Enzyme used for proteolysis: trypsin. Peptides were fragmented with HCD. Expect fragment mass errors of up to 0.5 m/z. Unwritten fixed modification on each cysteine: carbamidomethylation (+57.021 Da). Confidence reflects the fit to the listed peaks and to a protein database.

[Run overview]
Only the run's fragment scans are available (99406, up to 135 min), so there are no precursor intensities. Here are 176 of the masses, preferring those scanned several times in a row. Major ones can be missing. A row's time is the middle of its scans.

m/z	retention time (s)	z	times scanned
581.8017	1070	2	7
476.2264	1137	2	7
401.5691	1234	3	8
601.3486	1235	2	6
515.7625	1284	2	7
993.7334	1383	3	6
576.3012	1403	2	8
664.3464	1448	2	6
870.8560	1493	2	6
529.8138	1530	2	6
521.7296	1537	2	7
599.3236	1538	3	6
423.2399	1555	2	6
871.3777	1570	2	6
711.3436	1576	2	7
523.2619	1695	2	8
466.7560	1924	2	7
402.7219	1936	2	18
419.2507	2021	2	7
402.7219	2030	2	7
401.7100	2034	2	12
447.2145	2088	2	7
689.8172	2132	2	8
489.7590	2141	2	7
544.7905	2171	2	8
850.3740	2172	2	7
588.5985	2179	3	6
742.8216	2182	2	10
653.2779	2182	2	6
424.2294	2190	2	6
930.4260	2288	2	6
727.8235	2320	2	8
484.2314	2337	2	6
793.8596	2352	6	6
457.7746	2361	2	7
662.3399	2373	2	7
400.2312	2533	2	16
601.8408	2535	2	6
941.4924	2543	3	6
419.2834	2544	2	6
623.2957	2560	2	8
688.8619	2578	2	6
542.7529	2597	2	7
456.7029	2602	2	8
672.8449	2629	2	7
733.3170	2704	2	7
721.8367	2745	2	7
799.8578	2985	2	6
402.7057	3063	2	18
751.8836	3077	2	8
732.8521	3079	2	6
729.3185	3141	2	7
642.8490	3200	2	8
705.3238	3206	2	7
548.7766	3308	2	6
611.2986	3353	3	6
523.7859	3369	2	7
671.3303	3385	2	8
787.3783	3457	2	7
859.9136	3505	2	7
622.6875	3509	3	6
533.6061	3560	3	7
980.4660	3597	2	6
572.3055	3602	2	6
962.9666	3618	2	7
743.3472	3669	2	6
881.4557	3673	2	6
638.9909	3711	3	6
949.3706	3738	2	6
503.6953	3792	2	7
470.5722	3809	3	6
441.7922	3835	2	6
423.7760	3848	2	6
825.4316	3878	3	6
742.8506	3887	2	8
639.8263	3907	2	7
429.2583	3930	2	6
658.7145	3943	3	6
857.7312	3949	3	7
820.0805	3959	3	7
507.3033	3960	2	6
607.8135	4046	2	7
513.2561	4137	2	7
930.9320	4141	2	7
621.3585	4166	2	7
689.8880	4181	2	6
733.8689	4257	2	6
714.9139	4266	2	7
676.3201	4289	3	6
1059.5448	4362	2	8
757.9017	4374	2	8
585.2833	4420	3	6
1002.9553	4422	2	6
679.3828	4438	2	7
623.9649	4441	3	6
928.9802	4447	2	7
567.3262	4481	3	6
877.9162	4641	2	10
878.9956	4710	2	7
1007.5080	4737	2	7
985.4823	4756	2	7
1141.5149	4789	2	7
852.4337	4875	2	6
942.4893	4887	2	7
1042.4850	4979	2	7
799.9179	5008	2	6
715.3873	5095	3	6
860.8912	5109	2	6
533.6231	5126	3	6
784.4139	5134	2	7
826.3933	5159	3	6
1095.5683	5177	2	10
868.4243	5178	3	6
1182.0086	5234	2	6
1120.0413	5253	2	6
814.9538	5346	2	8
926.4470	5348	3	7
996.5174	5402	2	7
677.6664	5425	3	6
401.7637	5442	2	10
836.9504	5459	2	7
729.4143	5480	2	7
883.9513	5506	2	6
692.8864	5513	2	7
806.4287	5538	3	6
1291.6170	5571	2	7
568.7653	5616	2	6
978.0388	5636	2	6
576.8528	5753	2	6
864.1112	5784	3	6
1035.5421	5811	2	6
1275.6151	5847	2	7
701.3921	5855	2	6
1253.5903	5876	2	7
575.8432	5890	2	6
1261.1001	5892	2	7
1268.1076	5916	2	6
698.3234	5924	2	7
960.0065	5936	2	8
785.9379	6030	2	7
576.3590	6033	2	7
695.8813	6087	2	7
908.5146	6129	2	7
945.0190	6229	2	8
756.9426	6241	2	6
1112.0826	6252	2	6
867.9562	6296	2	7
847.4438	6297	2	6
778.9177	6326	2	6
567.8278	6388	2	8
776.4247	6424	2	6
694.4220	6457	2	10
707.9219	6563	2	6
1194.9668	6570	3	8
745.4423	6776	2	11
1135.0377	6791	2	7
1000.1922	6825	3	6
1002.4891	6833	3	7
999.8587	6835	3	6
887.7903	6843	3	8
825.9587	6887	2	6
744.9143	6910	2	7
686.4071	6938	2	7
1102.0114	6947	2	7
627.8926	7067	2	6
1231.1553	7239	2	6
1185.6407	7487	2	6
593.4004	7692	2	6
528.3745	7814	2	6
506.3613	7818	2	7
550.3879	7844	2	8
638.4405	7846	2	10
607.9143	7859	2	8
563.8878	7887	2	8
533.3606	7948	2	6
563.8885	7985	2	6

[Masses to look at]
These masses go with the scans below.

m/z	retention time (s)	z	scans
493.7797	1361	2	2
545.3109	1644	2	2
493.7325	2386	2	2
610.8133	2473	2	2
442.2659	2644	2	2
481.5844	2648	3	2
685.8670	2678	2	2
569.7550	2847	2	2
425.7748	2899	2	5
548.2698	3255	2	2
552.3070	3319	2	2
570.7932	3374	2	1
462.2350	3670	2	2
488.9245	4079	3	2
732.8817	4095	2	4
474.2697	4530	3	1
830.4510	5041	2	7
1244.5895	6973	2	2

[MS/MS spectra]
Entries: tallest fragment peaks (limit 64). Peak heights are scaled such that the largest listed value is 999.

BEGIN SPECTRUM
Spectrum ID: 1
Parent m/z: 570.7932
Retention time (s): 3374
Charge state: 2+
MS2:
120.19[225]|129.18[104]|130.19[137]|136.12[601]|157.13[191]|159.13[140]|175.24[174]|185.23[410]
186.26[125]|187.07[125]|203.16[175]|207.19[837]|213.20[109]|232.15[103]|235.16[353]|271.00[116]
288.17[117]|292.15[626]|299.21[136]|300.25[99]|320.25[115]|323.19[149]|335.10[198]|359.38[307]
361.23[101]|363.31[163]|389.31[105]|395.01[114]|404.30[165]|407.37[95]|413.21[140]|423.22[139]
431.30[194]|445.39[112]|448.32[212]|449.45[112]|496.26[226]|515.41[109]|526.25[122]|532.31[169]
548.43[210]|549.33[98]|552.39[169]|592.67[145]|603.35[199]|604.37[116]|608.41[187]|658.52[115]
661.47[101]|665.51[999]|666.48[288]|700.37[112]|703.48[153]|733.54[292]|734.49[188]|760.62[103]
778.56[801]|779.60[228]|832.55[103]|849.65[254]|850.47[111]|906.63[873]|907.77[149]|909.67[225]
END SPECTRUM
Fragment assignments: 175.24 -> y1 +R | 232.15 -> y2 +G | 445.39 -> y4 +NV | 608.41 -> y5 +Y | 665.51 -> y6 +G | 778.56 -> y7 +L | 849.65 -> y8 +A | 906.63 -> y9 +G | 235.16 -> b2 +AY | 292.15 -> b3 +G | 363.31 -> b4 +A | 909.67 -> b9 | 515.41 -> b6-H2O | 207.19 -> a2 | 136.12 -> imm(Y) | 666.48 -> y6 iso1 | 779.60 -> y7 iso1 | 850.47 -> y8 iso1 | 907.77 -> y9 iso1
Assignment: AYGALGYNVGR, confident, 99%

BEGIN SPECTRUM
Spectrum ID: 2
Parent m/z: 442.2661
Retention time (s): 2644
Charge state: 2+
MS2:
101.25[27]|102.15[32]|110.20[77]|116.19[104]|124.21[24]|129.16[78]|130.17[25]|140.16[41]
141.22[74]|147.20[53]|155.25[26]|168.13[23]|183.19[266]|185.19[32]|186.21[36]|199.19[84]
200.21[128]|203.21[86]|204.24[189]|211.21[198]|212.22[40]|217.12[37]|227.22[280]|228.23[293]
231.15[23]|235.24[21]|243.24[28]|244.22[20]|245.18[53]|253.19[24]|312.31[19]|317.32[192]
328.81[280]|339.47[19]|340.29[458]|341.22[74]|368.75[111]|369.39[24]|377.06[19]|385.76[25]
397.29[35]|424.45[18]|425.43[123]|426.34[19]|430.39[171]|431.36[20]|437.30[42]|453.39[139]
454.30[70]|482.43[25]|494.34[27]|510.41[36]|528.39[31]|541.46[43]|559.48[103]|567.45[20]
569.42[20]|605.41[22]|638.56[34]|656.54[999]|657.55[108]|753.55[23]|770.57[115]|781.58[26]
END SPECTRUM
Fragment assignments: 147.20 -> y1 +K | 204.24 -> y2 +G | 317.32 -> y3 +I | 430.39 -> y4 +L | 559.48 -> y5 +E | 656.54 -> y6 +P | 328.81 -> y6^2 | 770.57 -> y7 +N | 228.23 -> b2 +IN | 567.45 -> b5 +PEL | 129.16 -> y1-H2O | 186.21 -> y2-H2O | 541.46 -> y5-H2O | 638.56 -> y6-H2O | 753.55 -> y7-NH3 | 211.21 -> b2-NH3 | 437.30 -> b4-NH3 | 200.21 -> a2 | 431.36 -> y4 iso1 | 657.55 -> y6 iso1
Assignment: INPELIGK, confident, 99%

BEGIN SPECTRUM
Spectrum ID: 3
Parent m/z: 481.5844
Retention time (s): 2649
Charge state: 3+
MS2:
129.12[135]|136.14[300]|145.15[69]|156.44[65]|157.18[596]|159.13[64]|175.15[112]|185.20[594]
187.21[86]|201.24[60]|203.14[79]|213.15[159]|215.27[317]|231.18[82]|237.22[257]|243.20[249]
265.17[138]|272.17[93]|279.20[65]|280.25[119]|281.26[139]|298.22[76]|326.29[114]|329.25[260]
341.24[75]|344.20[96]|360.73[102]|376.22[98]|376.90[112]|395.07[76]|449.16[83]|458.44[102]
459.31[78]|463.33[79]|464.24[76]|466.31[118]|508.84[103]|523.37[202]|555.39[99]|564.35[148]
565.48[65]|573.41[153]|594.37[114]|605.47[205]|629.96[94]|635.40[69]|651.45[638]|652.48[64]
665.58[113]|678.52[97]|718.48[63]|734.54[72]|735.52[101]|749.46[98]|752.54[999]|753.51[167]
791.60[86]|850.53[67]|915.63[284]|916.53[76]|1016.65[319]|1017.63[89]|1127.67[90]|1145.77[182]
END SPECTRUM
Fragment assignments: 175.15 -> y1 +R | 272.17 -> y2 +P | 329.25 -> y3 +G | 466.31 -> y4 +H | 523.37 -> y5 +G | 594.37 -> y6 +A | 651.45 -> y7 +G | 326.29 -> y7^2 | 752.54 -> y8 +T | 376.90 -> y8^2 | 915.63 -> y9 +Y | 458.44 -> y9^2 | 1016.65 -> y10 +T | 508.84 -> y10^2 | 1145.77 -> y11 +E | 573.41 -> y11^2 | 629.96 -> y12^2 +I | 665.58 -> y13^2 +A | 185.20 -> b2 +IA | 298.22 -> b3 +I | 734.54 -> y8-H2O | 564.35 -> y11-H2O^2 | 280.25 -> b3-H2O | 157.18 -> y1-H2O or a2 | 136.14 -> imm(Y) | 652.48 -> y7 iso1 | 753.51 -> y8 iso1 | 916.53 -> y9 iso1 | 1017.63 -> y10 iso1
Assignment: IAIETYTGAGHGPR, confident, 99%

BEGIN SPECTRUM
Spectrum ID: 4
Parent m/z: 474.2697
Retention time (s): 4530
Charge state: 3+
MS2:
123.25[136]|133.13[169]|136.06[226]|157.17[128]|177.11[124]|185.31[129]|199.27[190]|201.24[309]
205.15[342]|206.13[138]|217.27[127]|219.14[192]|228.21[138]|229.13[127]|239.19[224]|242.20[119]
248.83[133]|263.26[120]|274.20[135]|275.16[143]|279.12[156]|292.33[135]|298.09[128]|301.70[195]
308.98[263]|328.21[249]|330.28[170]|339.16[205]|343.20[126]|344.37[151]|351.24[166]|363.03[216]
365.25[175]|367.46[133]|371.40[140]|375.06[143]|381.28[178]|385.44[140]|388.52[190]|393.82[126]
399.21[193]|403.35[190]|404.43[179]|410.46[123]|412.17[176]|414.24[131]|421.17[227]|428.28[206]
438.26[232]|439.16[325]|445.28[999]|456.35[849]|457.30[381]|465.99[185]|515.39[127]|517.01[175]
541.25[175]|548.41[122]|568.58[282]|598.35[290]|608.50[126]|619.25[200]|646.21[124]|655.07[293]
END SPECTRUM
Fragment assignments: no assignments
Assignment: no reliable match

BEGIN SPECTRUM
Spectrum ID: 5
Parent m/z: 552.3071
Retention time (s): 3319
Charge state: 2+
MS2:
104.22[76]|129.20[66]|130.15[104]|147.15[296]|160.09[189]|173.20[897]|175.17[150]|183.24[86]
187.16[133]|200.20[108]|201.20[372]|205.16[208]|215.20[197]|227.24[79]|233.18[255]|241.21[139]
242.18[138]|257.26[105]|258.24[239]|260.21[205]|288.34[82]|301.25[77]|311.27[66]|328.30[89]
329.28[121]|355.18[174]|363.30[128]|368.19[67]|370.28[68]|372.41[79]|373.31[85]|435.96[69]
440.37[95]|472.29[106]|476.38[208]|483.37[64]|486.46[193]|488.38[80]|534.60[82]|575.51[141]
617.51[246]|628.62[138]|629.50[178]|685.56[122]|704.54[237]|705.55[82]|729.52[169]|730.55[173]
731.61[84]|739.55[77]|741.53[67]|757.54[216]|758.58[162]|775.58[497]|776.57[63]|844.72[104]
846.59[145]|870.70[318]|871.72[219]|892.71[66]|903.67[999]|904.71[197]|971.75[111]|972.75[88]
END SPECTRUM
Fragment assignments: 175.17 -> y1 +R | 363.30 -> y3 +ST | 476.38 -> y4 +L | 575.51 -> y5 +V | 288.34 -> y5^2 | 704.54 -> y6 +E | 775.58 -> y7 +A | 846.59 -> y8 +A | 903.67 -> y9 +G | 201.20 -> b2 +SL | 258.24 -> b3 +G | 329.28 -> b4 +A | 741.53 -> b8 | 757.54 -> y7-H2O | 183.24 -> b2-H2O | 311.27 -> b4-H2O | 173.20 -> a2 | 301.25 -> a4 | 705.55 -> y6 iso1 | 776.57 -> y7 iso1 | 904.71 -> y9 iso1
Assignment: SLGAAEVLSTR, confident, 99%

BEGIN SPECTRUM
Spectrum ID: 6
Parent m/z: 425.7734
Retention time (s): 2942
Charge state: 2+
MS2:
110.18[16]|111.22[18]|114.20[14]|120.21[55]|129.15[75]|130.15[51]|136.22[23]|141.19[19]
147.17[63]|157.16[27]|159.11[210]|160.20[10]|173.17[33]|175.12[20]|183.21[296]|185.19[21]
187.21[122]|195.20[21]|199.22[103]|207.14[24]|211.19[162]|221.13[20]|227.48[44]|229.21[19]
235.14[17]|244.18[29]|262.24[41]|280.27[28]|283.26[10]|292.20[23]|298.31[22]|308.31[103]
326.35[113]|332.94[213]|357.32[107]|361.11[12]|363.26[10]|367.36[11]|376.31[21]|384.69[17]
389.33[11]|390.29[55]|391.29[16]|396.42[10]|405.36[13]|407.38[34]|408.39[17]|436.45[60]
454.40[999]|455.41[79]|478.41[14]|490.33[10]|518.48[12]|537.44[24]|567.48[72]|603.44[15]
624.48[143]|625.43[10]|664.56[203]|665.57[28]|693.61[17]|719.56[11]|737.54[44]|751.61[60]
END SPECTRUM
Fragment assignments: 147.17 -> y1 +K | 357.32 -> y3 +PL | 454.40 -> y4 +P | 567.48 -> y5 +L | 664.56 -> y6 +P | 332.94 -> y6^2 | 751.61 -> y7 +S | 376.31 -> y7^2 | 187.21 -> b2 +VS | 129.15 -> y1-H2O | 159.11 -> a2 | 455.41 -> y4 iso1 | 665.57 -> y6 iso1
Assignment: VSPLPPLK, fairly confident, 95%

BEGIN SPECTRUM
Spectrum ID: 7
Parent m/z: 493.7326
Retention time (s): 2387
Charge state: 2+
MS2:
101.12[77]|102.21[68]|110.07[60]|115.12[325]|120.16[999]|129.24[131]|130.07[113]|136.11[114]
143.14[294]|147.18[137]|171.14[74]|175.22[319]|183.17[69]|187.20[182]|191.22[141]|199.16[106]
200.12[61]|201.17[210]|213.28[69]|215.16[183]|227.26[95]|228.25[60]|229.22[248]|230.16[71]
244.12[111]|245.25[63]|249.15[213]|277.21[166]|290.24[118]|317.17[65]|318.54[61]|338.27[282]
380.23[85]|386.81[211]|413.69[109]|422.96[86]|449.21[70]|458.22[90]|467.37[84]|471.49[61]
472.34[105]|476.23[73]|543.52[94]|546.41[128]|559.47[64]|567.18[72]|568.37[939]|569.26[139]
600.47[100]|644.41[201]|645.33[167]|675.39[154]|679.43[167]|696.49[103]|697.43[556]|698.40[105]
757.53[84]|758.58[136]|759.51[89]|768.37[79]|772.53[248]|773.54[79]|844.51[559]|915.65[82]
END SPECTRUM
Fragment assignments: 175.22 -> y1 +R | 338.27 -> y2 +Y | 467.37 -> y3 +E | 568.37 -> y4 +T | 697.43 -> y5 +E | 844.51 -> y6 +F | 422.96 -> y6^2 | 915.65 -> y7 +A | 143.14 -> b2 +AA | 290.24 -> b3 +F | 679.43 -> y5-H2O | 115.12 -> a2 | 120.16 -> imm(F) | 136.11 -> imm(Y) | 569.26 -> y4 iso1 | 698.40 -> y5 iso1
Assignment: AAFETEYR, confident, 99%

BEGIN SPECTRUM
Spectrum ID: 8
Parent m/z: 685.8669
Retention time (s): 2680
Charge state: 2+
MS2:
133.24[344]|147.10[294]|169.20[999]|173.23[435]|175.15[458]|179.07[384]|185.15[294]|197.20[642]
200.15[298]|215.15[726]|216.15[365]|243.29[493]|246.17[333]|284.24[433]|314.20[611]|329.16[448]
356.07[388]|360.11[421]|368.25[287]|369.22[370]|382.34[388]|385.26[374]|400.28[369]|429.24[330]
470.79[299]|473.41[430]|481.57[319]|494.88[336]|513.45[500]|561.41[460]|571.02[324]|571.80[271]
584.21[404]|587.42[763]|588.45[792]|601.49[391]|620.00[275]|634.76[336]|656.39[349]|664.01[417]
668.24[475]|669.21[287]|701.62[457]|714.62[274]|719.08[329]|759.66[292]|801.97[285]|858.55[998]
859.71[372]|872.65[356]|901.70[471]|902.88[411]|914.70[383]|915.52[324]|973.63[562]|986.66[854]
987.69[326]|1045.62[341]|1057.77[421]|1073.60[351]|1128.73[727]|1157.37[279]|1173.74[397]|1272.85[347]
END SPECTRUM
Fragment assignments: 147.10 -> y1 +K | 473.41 -> y5 | 601.49 -> y6 +Q | 858.55 -> y9 +GAE | 986.66 -> y11 +GA | 1057.77 -> y12 +A | 1128.73 -> y13 +A | 243.29 -> b2 +LE | 314.20 -> b3 +A | 385.26 -> b4 +A | 513.45 -> b6 +GA | 200.15 -> y2-H2O | 368.25 -> b4-NH3 | 215.15 -> a2 | 859.71 -> y9 iso1 | 987.69 -> y11 iso1
Assignment: LEAAGAGAEQIAAAK, confident, 99%

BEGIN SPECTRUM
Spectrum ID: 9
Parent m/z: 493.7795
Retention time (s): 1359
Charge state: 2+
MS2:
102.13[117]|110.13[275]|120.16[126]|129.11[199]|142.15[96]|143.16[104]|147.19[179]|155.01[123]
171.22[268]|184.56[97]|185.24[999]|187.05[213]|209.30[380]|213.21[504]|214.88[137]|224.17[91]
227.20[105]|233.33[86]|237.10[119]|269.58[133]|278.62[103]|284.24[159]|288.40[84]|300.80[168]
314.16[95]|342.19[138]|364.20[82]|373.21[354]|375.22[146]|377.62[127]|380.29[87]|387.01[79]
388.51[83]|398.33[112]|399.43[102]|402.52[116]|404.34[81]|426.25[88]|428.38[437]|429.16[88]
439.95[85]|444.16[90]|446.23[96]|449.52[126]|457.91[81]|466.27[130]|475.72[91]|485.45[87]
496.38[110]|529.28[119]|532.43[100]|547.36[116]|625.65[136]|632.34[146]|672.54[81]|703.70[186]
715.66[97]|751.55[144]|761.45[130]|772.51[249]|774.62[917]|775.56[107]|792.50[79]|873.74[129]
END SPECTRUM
Fragment assignments: 147.19 -> y1 +K | 373.21 -> y3 +PE | 632.34 -> y6 +AST | 774.62 -> y8 +AA | 213.21 -> b2 +VI | 284.24 -> b3 +A | 426.25 -> b5 +AA | 129.11 -> y1-H2O | 185.24 -> a2 | 775.56 -> y8 iso1
Assignment: VIAAASTPEK, confident, 99%

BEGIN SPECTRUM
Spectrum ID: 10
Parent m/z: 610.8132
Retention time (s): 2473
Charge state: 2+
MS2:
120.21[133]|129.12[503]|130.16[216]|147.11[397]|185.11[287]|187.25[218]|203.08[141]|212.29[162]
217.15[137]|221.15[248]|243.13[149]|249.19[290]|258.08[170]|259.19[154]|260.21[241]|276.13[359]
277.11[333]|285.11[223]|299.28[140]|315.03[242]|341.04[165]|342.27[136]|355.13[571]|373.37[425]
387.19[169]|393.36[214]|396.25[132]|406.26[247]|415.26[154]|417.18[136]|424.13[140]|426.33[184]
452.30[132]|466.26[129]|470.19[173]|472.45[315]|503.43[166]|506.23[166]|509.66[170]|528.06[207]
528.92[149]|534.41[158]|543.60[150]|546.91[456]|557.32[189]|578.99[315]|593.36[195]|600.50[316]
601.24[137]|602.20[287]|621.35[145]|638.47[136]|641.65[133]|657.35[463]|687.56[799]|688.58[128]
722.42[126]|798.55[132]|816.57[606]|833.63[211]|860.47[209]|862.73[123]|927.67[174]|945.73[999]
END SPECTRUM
Fragment assignments: 147.11 -> y1 +K | 260.21 -> y2 +I | 373.37 -> y3 +L | 472.45 -> y4 +V | 543.60 -> y5 +A | 600.50 -> y6 +G | 687.56 -> y7 +S | 816.57 -> y8 +E | 945.73 -> y9 +E | 546.91 -> y10^2 +M(+15.99) | 129.12 -> b2 +GA | 276.13 -> b3 +M(+15.99) | 534.41 -> b5 +EE | 621.35 -> b6 +S | 798.55 -> y8-H2O | 258.08 -> b3-H2O | 387.19 -> b4-H2O | 506.23 -> a5 | 688.58 -> y7 iso1
Assignment: GAM(+15.99)EESGAVLIK, confident, 99%

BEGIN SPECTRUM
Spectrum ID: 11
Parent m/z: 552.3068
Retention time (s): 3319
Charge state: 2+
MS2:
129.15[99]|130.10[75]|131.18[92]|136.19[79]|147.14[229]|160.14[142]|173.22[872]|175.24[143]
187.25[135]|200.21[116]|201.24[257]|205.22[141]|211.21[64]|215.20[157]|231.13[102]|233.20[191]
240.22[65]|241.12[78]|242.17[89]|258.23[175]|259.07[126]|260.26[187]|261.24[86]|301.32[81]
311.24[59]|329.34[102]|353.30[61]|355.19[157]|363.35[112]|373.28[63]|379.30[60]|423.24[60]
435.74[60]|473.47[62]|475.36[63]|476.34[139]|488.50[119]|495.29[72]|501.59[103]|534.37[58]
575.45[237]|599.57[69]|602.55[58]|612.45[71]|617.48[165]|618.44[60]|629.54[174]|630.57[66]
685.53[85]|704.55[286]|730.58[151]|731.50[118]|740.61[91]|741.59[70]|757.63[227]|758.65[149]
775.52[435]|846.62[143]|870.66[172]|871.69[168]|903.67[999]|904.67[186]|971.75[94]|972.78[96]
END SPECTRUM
Same precursor as scan 5 and at about the same time. Shared peaks include scan 5's y1, y3, y4, y5, y6, y7, y8 and y9.
Fragment assignments: 175.24 -> y1 +R | 363.35 -> y3 +ST | 476.34 -> y4 +L | 575.45 -> y5 +V | 704.55 -> y6 +E | 775.52 -> y7 +A | 846.62 -> y8 +A | 903.67 -> y9 +G | 201.24 -> b2 +SL | 258.23 -> b3 +G | 329.34 -> b4 +A | 379.30 -> y7-H2O^2 | 240.22 -> b3-H2O | 311.24 -> b4-H2O | 173.22 -> a2 | 301.32 -> a4 | 904.67 -> y9 iso1
Assignment: SLGAAEVLSTR, confident, 99%

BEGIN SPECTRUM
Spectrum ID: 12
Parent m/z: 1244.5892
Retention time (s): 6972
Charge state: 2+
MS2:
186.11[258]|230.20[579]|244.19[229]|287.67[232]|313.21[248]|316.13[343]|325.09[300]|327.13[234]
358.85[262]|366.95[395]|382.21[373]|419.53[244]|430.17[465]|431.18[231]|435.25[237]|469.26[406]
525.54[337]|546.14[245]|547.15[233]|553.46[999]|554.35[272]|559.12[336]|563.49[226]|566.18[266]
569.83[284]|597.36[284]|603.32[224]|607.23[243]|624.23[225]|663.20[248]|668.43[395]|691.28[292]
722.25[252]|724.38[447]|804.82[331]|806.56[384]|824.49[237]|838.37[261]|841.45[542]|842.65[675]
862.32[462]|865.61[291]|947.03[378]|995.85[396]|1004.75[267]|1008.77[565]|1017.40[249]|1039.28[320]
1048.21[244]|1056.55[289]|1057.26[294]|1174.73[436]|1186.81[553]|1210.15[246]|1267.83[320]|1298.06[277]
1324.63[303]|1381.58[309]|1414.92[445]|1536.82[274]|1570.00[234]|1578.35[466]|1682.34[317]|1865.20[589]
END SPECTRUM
Fragment assignments: 430.17 -> y4 | 841.45 -> y9 | 1186.81 -> y12 +DMV | 1414.92 -> y14 +VE | 1865.20 -> y18 | 553.46 -> b5 | 624.23 -> b6 +A | 824.49 -> y9-NH3 | 607.23 -> b6-NH3 | 1056.55 -> b10-H2O | 554.35 -> b5 iso1
Assignment: YGFNAATGEYVEDMVAAGIVDPAK, fairly confident, 90%

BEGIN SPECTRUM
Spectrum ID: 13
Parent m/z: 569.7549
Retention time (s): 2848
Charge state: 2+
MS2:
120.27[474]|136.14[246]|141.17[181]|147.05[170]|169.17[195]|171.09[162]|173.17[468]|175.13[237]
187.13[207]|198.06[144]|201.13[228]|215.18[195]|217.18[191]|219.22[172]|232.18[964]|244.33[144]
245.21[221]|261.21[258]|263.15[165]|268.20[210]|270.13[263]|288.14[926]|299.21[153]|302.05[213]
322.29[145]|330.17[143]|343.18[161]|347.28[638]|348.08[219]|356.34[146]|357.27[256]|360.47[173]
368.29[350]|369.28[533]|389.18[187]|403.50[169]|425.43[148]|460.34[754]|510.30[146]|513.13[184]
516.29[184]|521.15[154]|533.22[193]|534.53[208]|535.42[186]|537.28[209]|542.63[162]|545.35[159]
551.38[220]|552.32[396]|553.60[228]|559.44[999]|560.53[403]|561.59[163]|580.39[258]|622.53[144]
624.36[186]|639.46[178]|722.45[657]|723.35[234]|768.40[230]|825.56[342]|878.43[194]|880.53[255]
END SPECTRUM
Fragment assignments: no assignments
Assignment: none found

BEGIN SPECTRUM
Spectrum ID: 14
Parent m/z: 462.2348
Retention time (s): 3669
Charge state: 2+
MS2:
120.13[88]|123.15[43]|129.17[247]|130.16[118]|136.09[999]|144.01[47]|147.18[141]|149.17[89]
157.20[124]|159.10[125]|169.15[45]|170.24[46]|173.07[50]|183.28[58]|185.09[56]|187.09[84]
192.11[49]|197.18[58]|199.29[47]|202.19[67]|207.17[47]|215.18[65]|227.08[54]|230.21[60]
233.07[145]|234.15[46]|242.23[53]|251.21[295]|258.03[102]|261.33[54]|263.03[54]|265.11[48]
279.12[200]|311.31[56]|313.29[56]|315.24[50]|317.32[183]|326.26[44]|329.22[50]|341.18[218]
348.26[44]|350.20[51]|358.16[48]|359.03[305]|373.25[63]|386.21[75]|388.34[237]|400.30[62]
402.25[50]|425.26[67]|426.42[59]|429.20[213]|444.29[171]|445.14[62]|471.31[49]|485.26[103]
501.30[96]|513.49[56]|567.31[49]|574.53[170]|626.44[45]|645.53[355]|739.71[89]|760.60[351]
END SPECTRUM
Fragment assignments: 147.18 -> y1 +K | 317.32 -> y3 +GL | 388.34 -> y4 +A | 574.53 -> y5 +W | 645.53 -> y6 +A | 760.60 -> y7 +D | 279.12 -> b2 +YD | 350.20 -> b3 +A | 129.17 -> y1-H2O | 242.23 -> y2-H2O | 251.21 -> a2 | 159.10 -> imm(W)
Assignment: YDAWAGLK, confident, 99%

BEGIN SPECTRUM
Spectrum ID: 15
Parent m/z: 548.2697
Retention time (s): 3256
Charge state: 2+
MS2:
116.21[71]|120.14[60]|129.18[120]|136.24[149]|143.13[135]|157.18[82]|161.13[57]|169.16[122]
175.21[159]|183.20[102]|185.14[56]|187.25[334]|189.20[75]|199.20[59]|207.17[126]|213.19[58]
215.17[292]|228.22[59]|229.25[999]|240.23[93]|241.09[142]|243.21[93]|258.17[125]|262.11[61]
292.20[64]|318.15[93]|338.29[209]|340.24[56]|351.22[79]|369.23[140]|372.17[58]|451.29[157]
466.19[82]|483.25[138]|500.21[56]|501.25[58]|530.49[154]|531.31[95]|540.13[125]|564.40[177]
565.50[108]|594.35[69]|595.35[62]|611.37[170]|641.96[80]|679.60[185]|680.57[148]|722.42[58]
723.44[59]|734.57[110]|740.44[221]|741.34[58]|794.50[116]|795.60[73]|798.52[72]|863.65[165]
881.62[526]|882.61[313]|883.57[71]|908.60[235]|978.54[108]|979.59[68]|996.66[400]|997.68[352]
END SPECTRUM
Fragment assignments: 175.21 -> y1 +R | 338.29 -> y2 +Y | 451.29 -> y3 +I | 564.40 -> y4 +L | 679.60 -> y5 +D | 340.24 -> y5^2 | 794.50 -> y6 +D | 881.62 -> y7 +S | 996.66 -> y8 +D | 215.17 -> b2 +VD | 157.18 -> y1-H2O | 978.54 -> y8-H2O | 740.44 -> b7-H2O | 187.25 -> a2 | 136.24 -> imm(Y) | 741.34 -> b7-H2O iso1 | 795.60 -> y6 iso1 | 882.61 -> y7 iso1
Assignment: VDSDDLIYR, confident, 99%

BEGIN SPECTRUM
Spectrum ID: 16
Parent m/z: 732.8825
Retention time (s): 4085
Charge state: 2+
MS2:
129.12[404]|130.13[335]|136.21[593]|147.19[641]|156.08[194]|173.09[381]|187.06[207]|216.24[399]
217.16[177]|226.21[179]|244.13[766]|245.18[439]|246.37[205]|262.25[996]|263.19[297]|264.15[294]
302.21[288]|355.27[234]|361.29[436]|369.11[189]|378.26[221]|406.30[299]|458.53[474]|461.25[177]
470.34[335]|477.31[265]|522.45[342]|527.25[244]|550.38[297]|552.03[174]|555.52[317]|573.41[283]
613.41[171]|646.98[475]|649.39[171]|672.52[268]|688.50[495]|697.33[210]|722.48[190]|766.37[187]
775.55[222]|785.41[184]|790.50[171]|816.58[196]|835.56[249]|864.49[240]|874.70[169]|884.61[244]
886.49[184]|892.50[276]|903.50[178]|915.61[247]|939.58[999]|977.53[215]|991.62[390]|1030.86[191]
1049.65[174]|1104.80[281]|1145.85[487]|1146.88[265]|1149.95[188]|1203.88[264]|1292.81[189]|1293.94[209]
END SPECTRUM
Fragment assignments: 147.19 -> y1 +K | 262.25 -> y2 +D | 361.29 -> y3 +V | 573.41 -> y5 +VI | 688.50 -> y6 +D | 816.58 -> y7 +K | 915.61 -> y8 +V | 458.53 -> y8^2 | 1145.85 -> y10 +DD | 1292.81 -> y11 +F | 646.98 -> y11^2 | 173.09 -> b2 +AT | 550.38 -> b5 +FDD | 649.39 -> b6 +V | 892.50 -> b8 +KD | 991.62 -> b9 +V | 129.12 -> y1-H2O | 302.21 -> b3-H2O | 864.49 -> a8 | 1146.88 -> y10 iso1
Assignment: ATFDDVKDVIVDK, confident, 99%

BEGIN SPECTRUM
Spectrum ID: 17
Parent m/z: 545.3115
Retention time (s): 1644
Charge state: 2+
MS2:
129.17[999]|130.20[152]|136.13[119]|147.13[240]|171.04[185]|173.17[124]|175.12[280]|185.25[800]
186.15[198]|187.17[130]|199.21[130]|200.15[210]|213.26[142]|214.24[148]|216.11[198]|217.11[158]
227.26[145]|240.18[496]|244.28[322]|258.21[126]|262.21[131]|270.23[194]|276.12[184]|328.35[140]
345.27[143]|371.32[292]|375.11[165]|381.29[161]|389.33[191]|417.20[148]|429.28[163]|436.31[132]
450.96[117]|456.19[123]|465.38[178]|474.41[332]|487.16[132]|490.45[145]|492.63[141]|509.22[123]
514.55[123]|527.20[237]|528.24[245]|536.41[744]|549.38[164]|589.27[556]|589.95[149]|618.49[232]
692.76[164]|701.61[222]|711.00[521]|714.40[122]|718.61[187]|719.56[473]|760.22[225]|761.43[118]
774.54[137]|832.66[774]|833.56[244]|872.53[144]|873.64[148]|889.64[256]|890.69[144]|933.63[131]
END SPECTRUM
Fragment assignments: 147.13 -> y1 +K | 389.33 -> y3 +LE | 490.45 -> y4 +T | 618.49 -> y5 +Q | 719.56 -> y6 +T | 832.66 -> y7 +L | 258.21 -> b2 +EK | 371.32 -> b3 +L | 129.17 -> y1-H2O | 240.18 -> b2-H2O | 536.41 -> parent-H2O^2 | 833.56 -> y7 iso1
Assignment: EKLTQTLEK, fairly confident, 95%

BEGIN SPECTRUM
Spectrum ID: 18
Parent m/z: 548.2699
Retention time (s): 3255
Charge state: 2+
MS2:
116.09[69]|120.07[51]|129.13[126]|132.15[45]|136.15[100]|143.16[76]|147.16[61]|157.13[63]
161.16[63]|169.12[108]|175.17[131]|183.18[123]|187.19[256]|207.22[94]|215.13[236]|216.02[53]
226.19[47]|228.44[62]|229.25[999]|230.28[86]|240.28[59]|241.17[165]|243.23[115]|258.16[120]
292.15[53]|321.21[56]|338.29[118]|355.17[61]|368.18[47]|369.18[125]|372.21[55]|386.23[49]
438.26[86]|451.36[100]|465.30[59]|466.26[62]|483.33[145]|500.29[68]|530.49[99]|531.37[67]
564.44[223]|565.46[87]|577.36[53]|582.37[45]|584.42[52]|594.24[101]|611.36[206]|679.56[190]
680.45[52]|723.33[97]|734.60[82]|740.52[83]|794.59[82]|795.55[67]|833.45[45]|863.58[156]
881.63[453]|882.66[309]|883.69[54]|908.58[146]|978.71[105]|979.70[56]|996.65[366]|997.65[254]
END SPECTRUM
Same precursor as scan 15 and at about the same time. The peaks in common include scan 15's y1, y2, y3, y4, y5, y6, y7 and y8.
Fragment assignments: 175.17 -> y1 +R | 338.29 -> y2 +Y | 451.36 -> y3 +I | 564.44 -> y4 +L | 679.56 -> y5 +D | 794.59 -> y6 +D | 881.63 -> y7 +S | 996.65 -> y8 +D | 215.13 -> b2 +VD | 157.13 -> y1-H2O | 321.21 -> y2-NH3 | 863.58 -> y7-H2O | 740.52 -> b7-H2O | 187.19 -> a2 | 136.15 -> imm(Y) | 565.46 -> y4 iso1 | 680.45 -> y5 iso1 | 882.66 -> y7 iso1 | 997.65 -> y8 iso1
Assignment: VDSDDLIYR, confident, 99%

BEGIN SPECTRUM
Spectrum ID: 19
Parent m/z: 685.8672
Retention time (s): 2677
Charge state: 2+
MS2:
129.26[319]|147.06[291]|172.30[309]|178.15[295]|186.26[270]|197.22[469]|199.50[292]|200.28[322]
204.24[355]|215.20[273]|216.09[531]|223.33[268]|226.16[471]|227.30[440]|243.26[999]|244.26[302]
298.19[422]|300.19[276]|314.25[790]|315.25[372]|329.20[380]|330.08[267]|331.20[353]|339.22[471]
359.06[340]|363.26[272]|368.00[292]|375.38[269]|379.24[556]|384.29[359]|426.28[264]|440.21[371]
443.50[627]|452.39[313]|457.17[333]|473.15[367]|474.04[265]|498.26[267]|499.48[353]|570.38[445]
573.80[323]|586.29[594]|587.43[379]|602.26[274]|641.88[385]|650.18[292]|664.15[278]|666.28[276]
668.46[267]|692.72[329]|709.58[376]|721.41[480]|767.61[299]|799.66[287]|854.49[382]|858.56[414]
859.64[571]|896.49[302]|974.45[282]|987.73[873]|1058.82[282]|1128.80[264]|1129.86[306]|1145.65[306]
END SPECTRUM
The same precursor as scan 8 and at about the same time. The peaks in common include that scan's b2, b3, y1, y9 and y13.
Fragment assignments: 147.06 -> y1 +K | 858.56 -> y9 | 1128.80 -> y13 | 243.26 -> b2 +LE | 314.25 -> b3 +A | 570.38 -> b7 | 215.20 -> a2
Assignment: LEAAGAGAEQIAAAK, fairly confident, 90%

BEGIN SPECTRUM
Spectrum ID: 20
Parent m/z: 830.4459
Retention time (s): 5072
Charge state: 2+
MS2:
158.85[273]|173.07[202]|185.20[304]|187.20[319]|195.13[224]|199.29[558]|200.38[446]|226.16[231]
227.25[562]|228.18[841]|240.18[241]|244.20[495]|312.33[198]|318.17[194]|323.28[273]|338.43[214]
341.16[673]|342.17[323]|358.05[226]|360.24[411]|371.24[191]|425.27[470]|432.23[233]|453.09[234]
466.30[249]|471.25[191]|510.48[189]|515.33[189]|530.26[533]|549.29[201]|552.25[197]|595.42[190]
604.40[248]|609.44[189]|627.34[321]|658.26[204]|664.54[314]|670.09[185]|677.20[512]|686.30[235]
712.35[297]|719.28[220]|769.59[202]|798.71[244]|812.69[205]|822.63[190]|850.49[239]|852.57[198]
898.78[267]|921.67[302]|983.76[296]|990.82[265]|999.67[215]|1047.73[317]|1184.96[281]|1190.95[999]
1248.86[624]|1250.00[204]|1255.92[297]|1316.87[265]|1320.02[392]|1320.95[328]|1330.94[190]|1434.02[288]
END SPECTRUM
Fragment assignments: 360.24 -> y4 | 530.26 -> y6 +GI | 677.20 -> y7 +M(+15.99) | 990.82 -> y10 +TVL | 1047.73 -> y11 +G | 1248.86 -> y13 +NS | 1320.02 -> y14 +A | 228.18 -> b2 +NL | 341.16 -> b3 +L | 983.76 -> b10 | 323.28 -> b3-H2O | 595.42 -> b6-H2O | 852.57 -> b9-H2O | 1250.00 -> y13 iso1 | 1320.95 -> y14 iso1
Assignment: NLLANSGTVLM(+15.99)GIGAGR, confident, 99%

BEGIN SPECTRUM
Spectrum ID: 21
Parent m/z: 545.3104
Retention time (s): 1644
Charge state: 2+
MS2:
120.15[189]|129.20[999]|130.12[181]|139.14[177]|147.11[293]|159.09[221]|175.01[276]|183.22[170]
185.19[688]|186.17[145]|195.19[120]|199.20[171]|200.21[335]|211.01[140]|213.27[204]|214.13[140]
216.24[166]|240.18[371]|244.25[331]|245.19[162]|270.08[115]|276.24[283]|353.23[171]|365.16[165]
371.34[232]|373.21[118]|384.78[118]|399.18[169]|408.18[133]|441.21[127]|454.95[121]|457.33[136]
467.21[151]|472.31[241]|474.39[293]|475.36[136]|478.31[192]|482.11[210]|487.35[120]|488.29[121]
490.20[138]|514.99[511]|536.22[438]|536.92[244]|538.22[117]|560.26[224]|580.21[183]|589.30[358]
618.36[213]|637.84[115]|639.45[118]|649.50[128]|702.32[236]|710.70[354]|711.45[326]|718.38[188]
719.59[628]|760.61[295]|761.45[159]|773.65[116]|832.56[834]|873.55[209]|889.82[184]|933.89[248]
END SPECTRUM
The same precursor as scan 17 and at about the same time. The peaks in common include that scan's b3, y1, y5, y6 and y7.
Fragment assignments: 147.11 -> y1 +K | 276.24 -> y2 +E | 618.36 -> y5 +QTL | 719.59 -> y6 +T | 832.56 -> y7 +L | 371.34 -> b3 +EKL | 129.20 -> y1-H2O | 240.18 -> b2-H2O | 353.23 -> b3-H2O | 536.22 -> parent-H2O^2
Assignment: EKLTQTLEK, fairly confident, 95%

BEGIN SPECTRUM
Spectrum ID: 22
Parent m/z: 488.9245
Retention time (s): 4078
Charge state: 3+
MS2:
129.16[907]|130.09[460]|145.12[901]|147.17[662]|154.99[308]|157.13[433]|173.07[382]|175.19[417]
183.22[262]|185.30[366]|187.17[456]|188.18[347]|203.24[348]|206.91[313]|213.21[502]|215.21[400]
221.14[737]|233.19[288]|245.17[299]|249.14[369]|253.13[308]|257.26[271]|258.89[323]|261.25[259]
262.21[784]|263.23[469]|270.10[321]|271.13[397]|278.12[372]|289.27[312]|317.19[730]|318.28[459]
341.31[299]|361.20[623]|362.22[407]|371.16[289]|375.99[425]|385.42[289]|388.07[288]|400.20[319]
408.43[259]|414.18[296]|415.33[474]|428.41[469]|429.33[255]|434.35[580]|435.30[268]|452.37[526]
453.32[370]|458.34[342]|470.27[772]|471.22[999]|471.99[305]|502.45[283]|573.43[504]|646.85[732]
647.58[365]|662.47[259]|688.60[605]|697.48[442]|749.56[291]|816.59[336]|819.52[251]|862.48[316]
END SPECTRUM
The same neutral mass as scan 16, in a different charge state and at about the same time. The peaks in common include scan 16's b2, y1, y2, y3, y5, y7, y8^2 and y11^2.
Fragment assignments: 147.17 -> y1 +K | 262.21 -> y2 +D | 361.20 -> y3 +V | 573.43 -> y5 +VI | 816.59 -> y7 +KD | 458.34 -> y8^2 +V | 646.85 -> y11^2 +FDD | 697.48 -> y12^2 +T | 173.07 -> b2 +AT | 129.16 -> y1-H2O | 245.17 -> y2-NH3 | 145.12 -> a2
Assignment: ATFDDVKDVIVDK, confident, 99%

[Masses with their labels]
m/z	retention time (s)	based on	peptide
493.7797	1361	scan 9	VIAAASTPEK
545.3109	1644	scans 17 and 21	EKLTQTLEK
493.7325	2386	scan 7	AAFETEYR
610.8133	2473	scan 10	GAM(+15.99)EESGAVLIK
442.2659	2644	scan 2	INPELIGK
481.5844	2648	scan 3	IAIETYTGAGHGPR
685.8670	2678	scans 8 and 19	LEAAGAGAEQIAAAK
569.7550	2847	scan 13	not assigned
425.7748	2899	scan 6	VSPLPPLK
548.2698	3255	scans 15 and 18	VDSDDLIYR
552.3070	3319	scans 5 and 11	SLGAAEVLSTR
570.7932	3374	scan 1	AYGALGYNVGR
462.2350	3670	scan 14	YDAWAGLK
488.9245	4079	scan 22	ATFDDVKDVIVDK
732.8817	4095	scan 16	ATFDDVKDVIVDK
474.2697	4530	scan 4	not assigned
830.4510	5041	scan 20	NLLANSGTVLM(+15.99)GIGAGR
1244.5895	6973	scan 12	YGFNAATGEYVEDMVAAGIVDPAK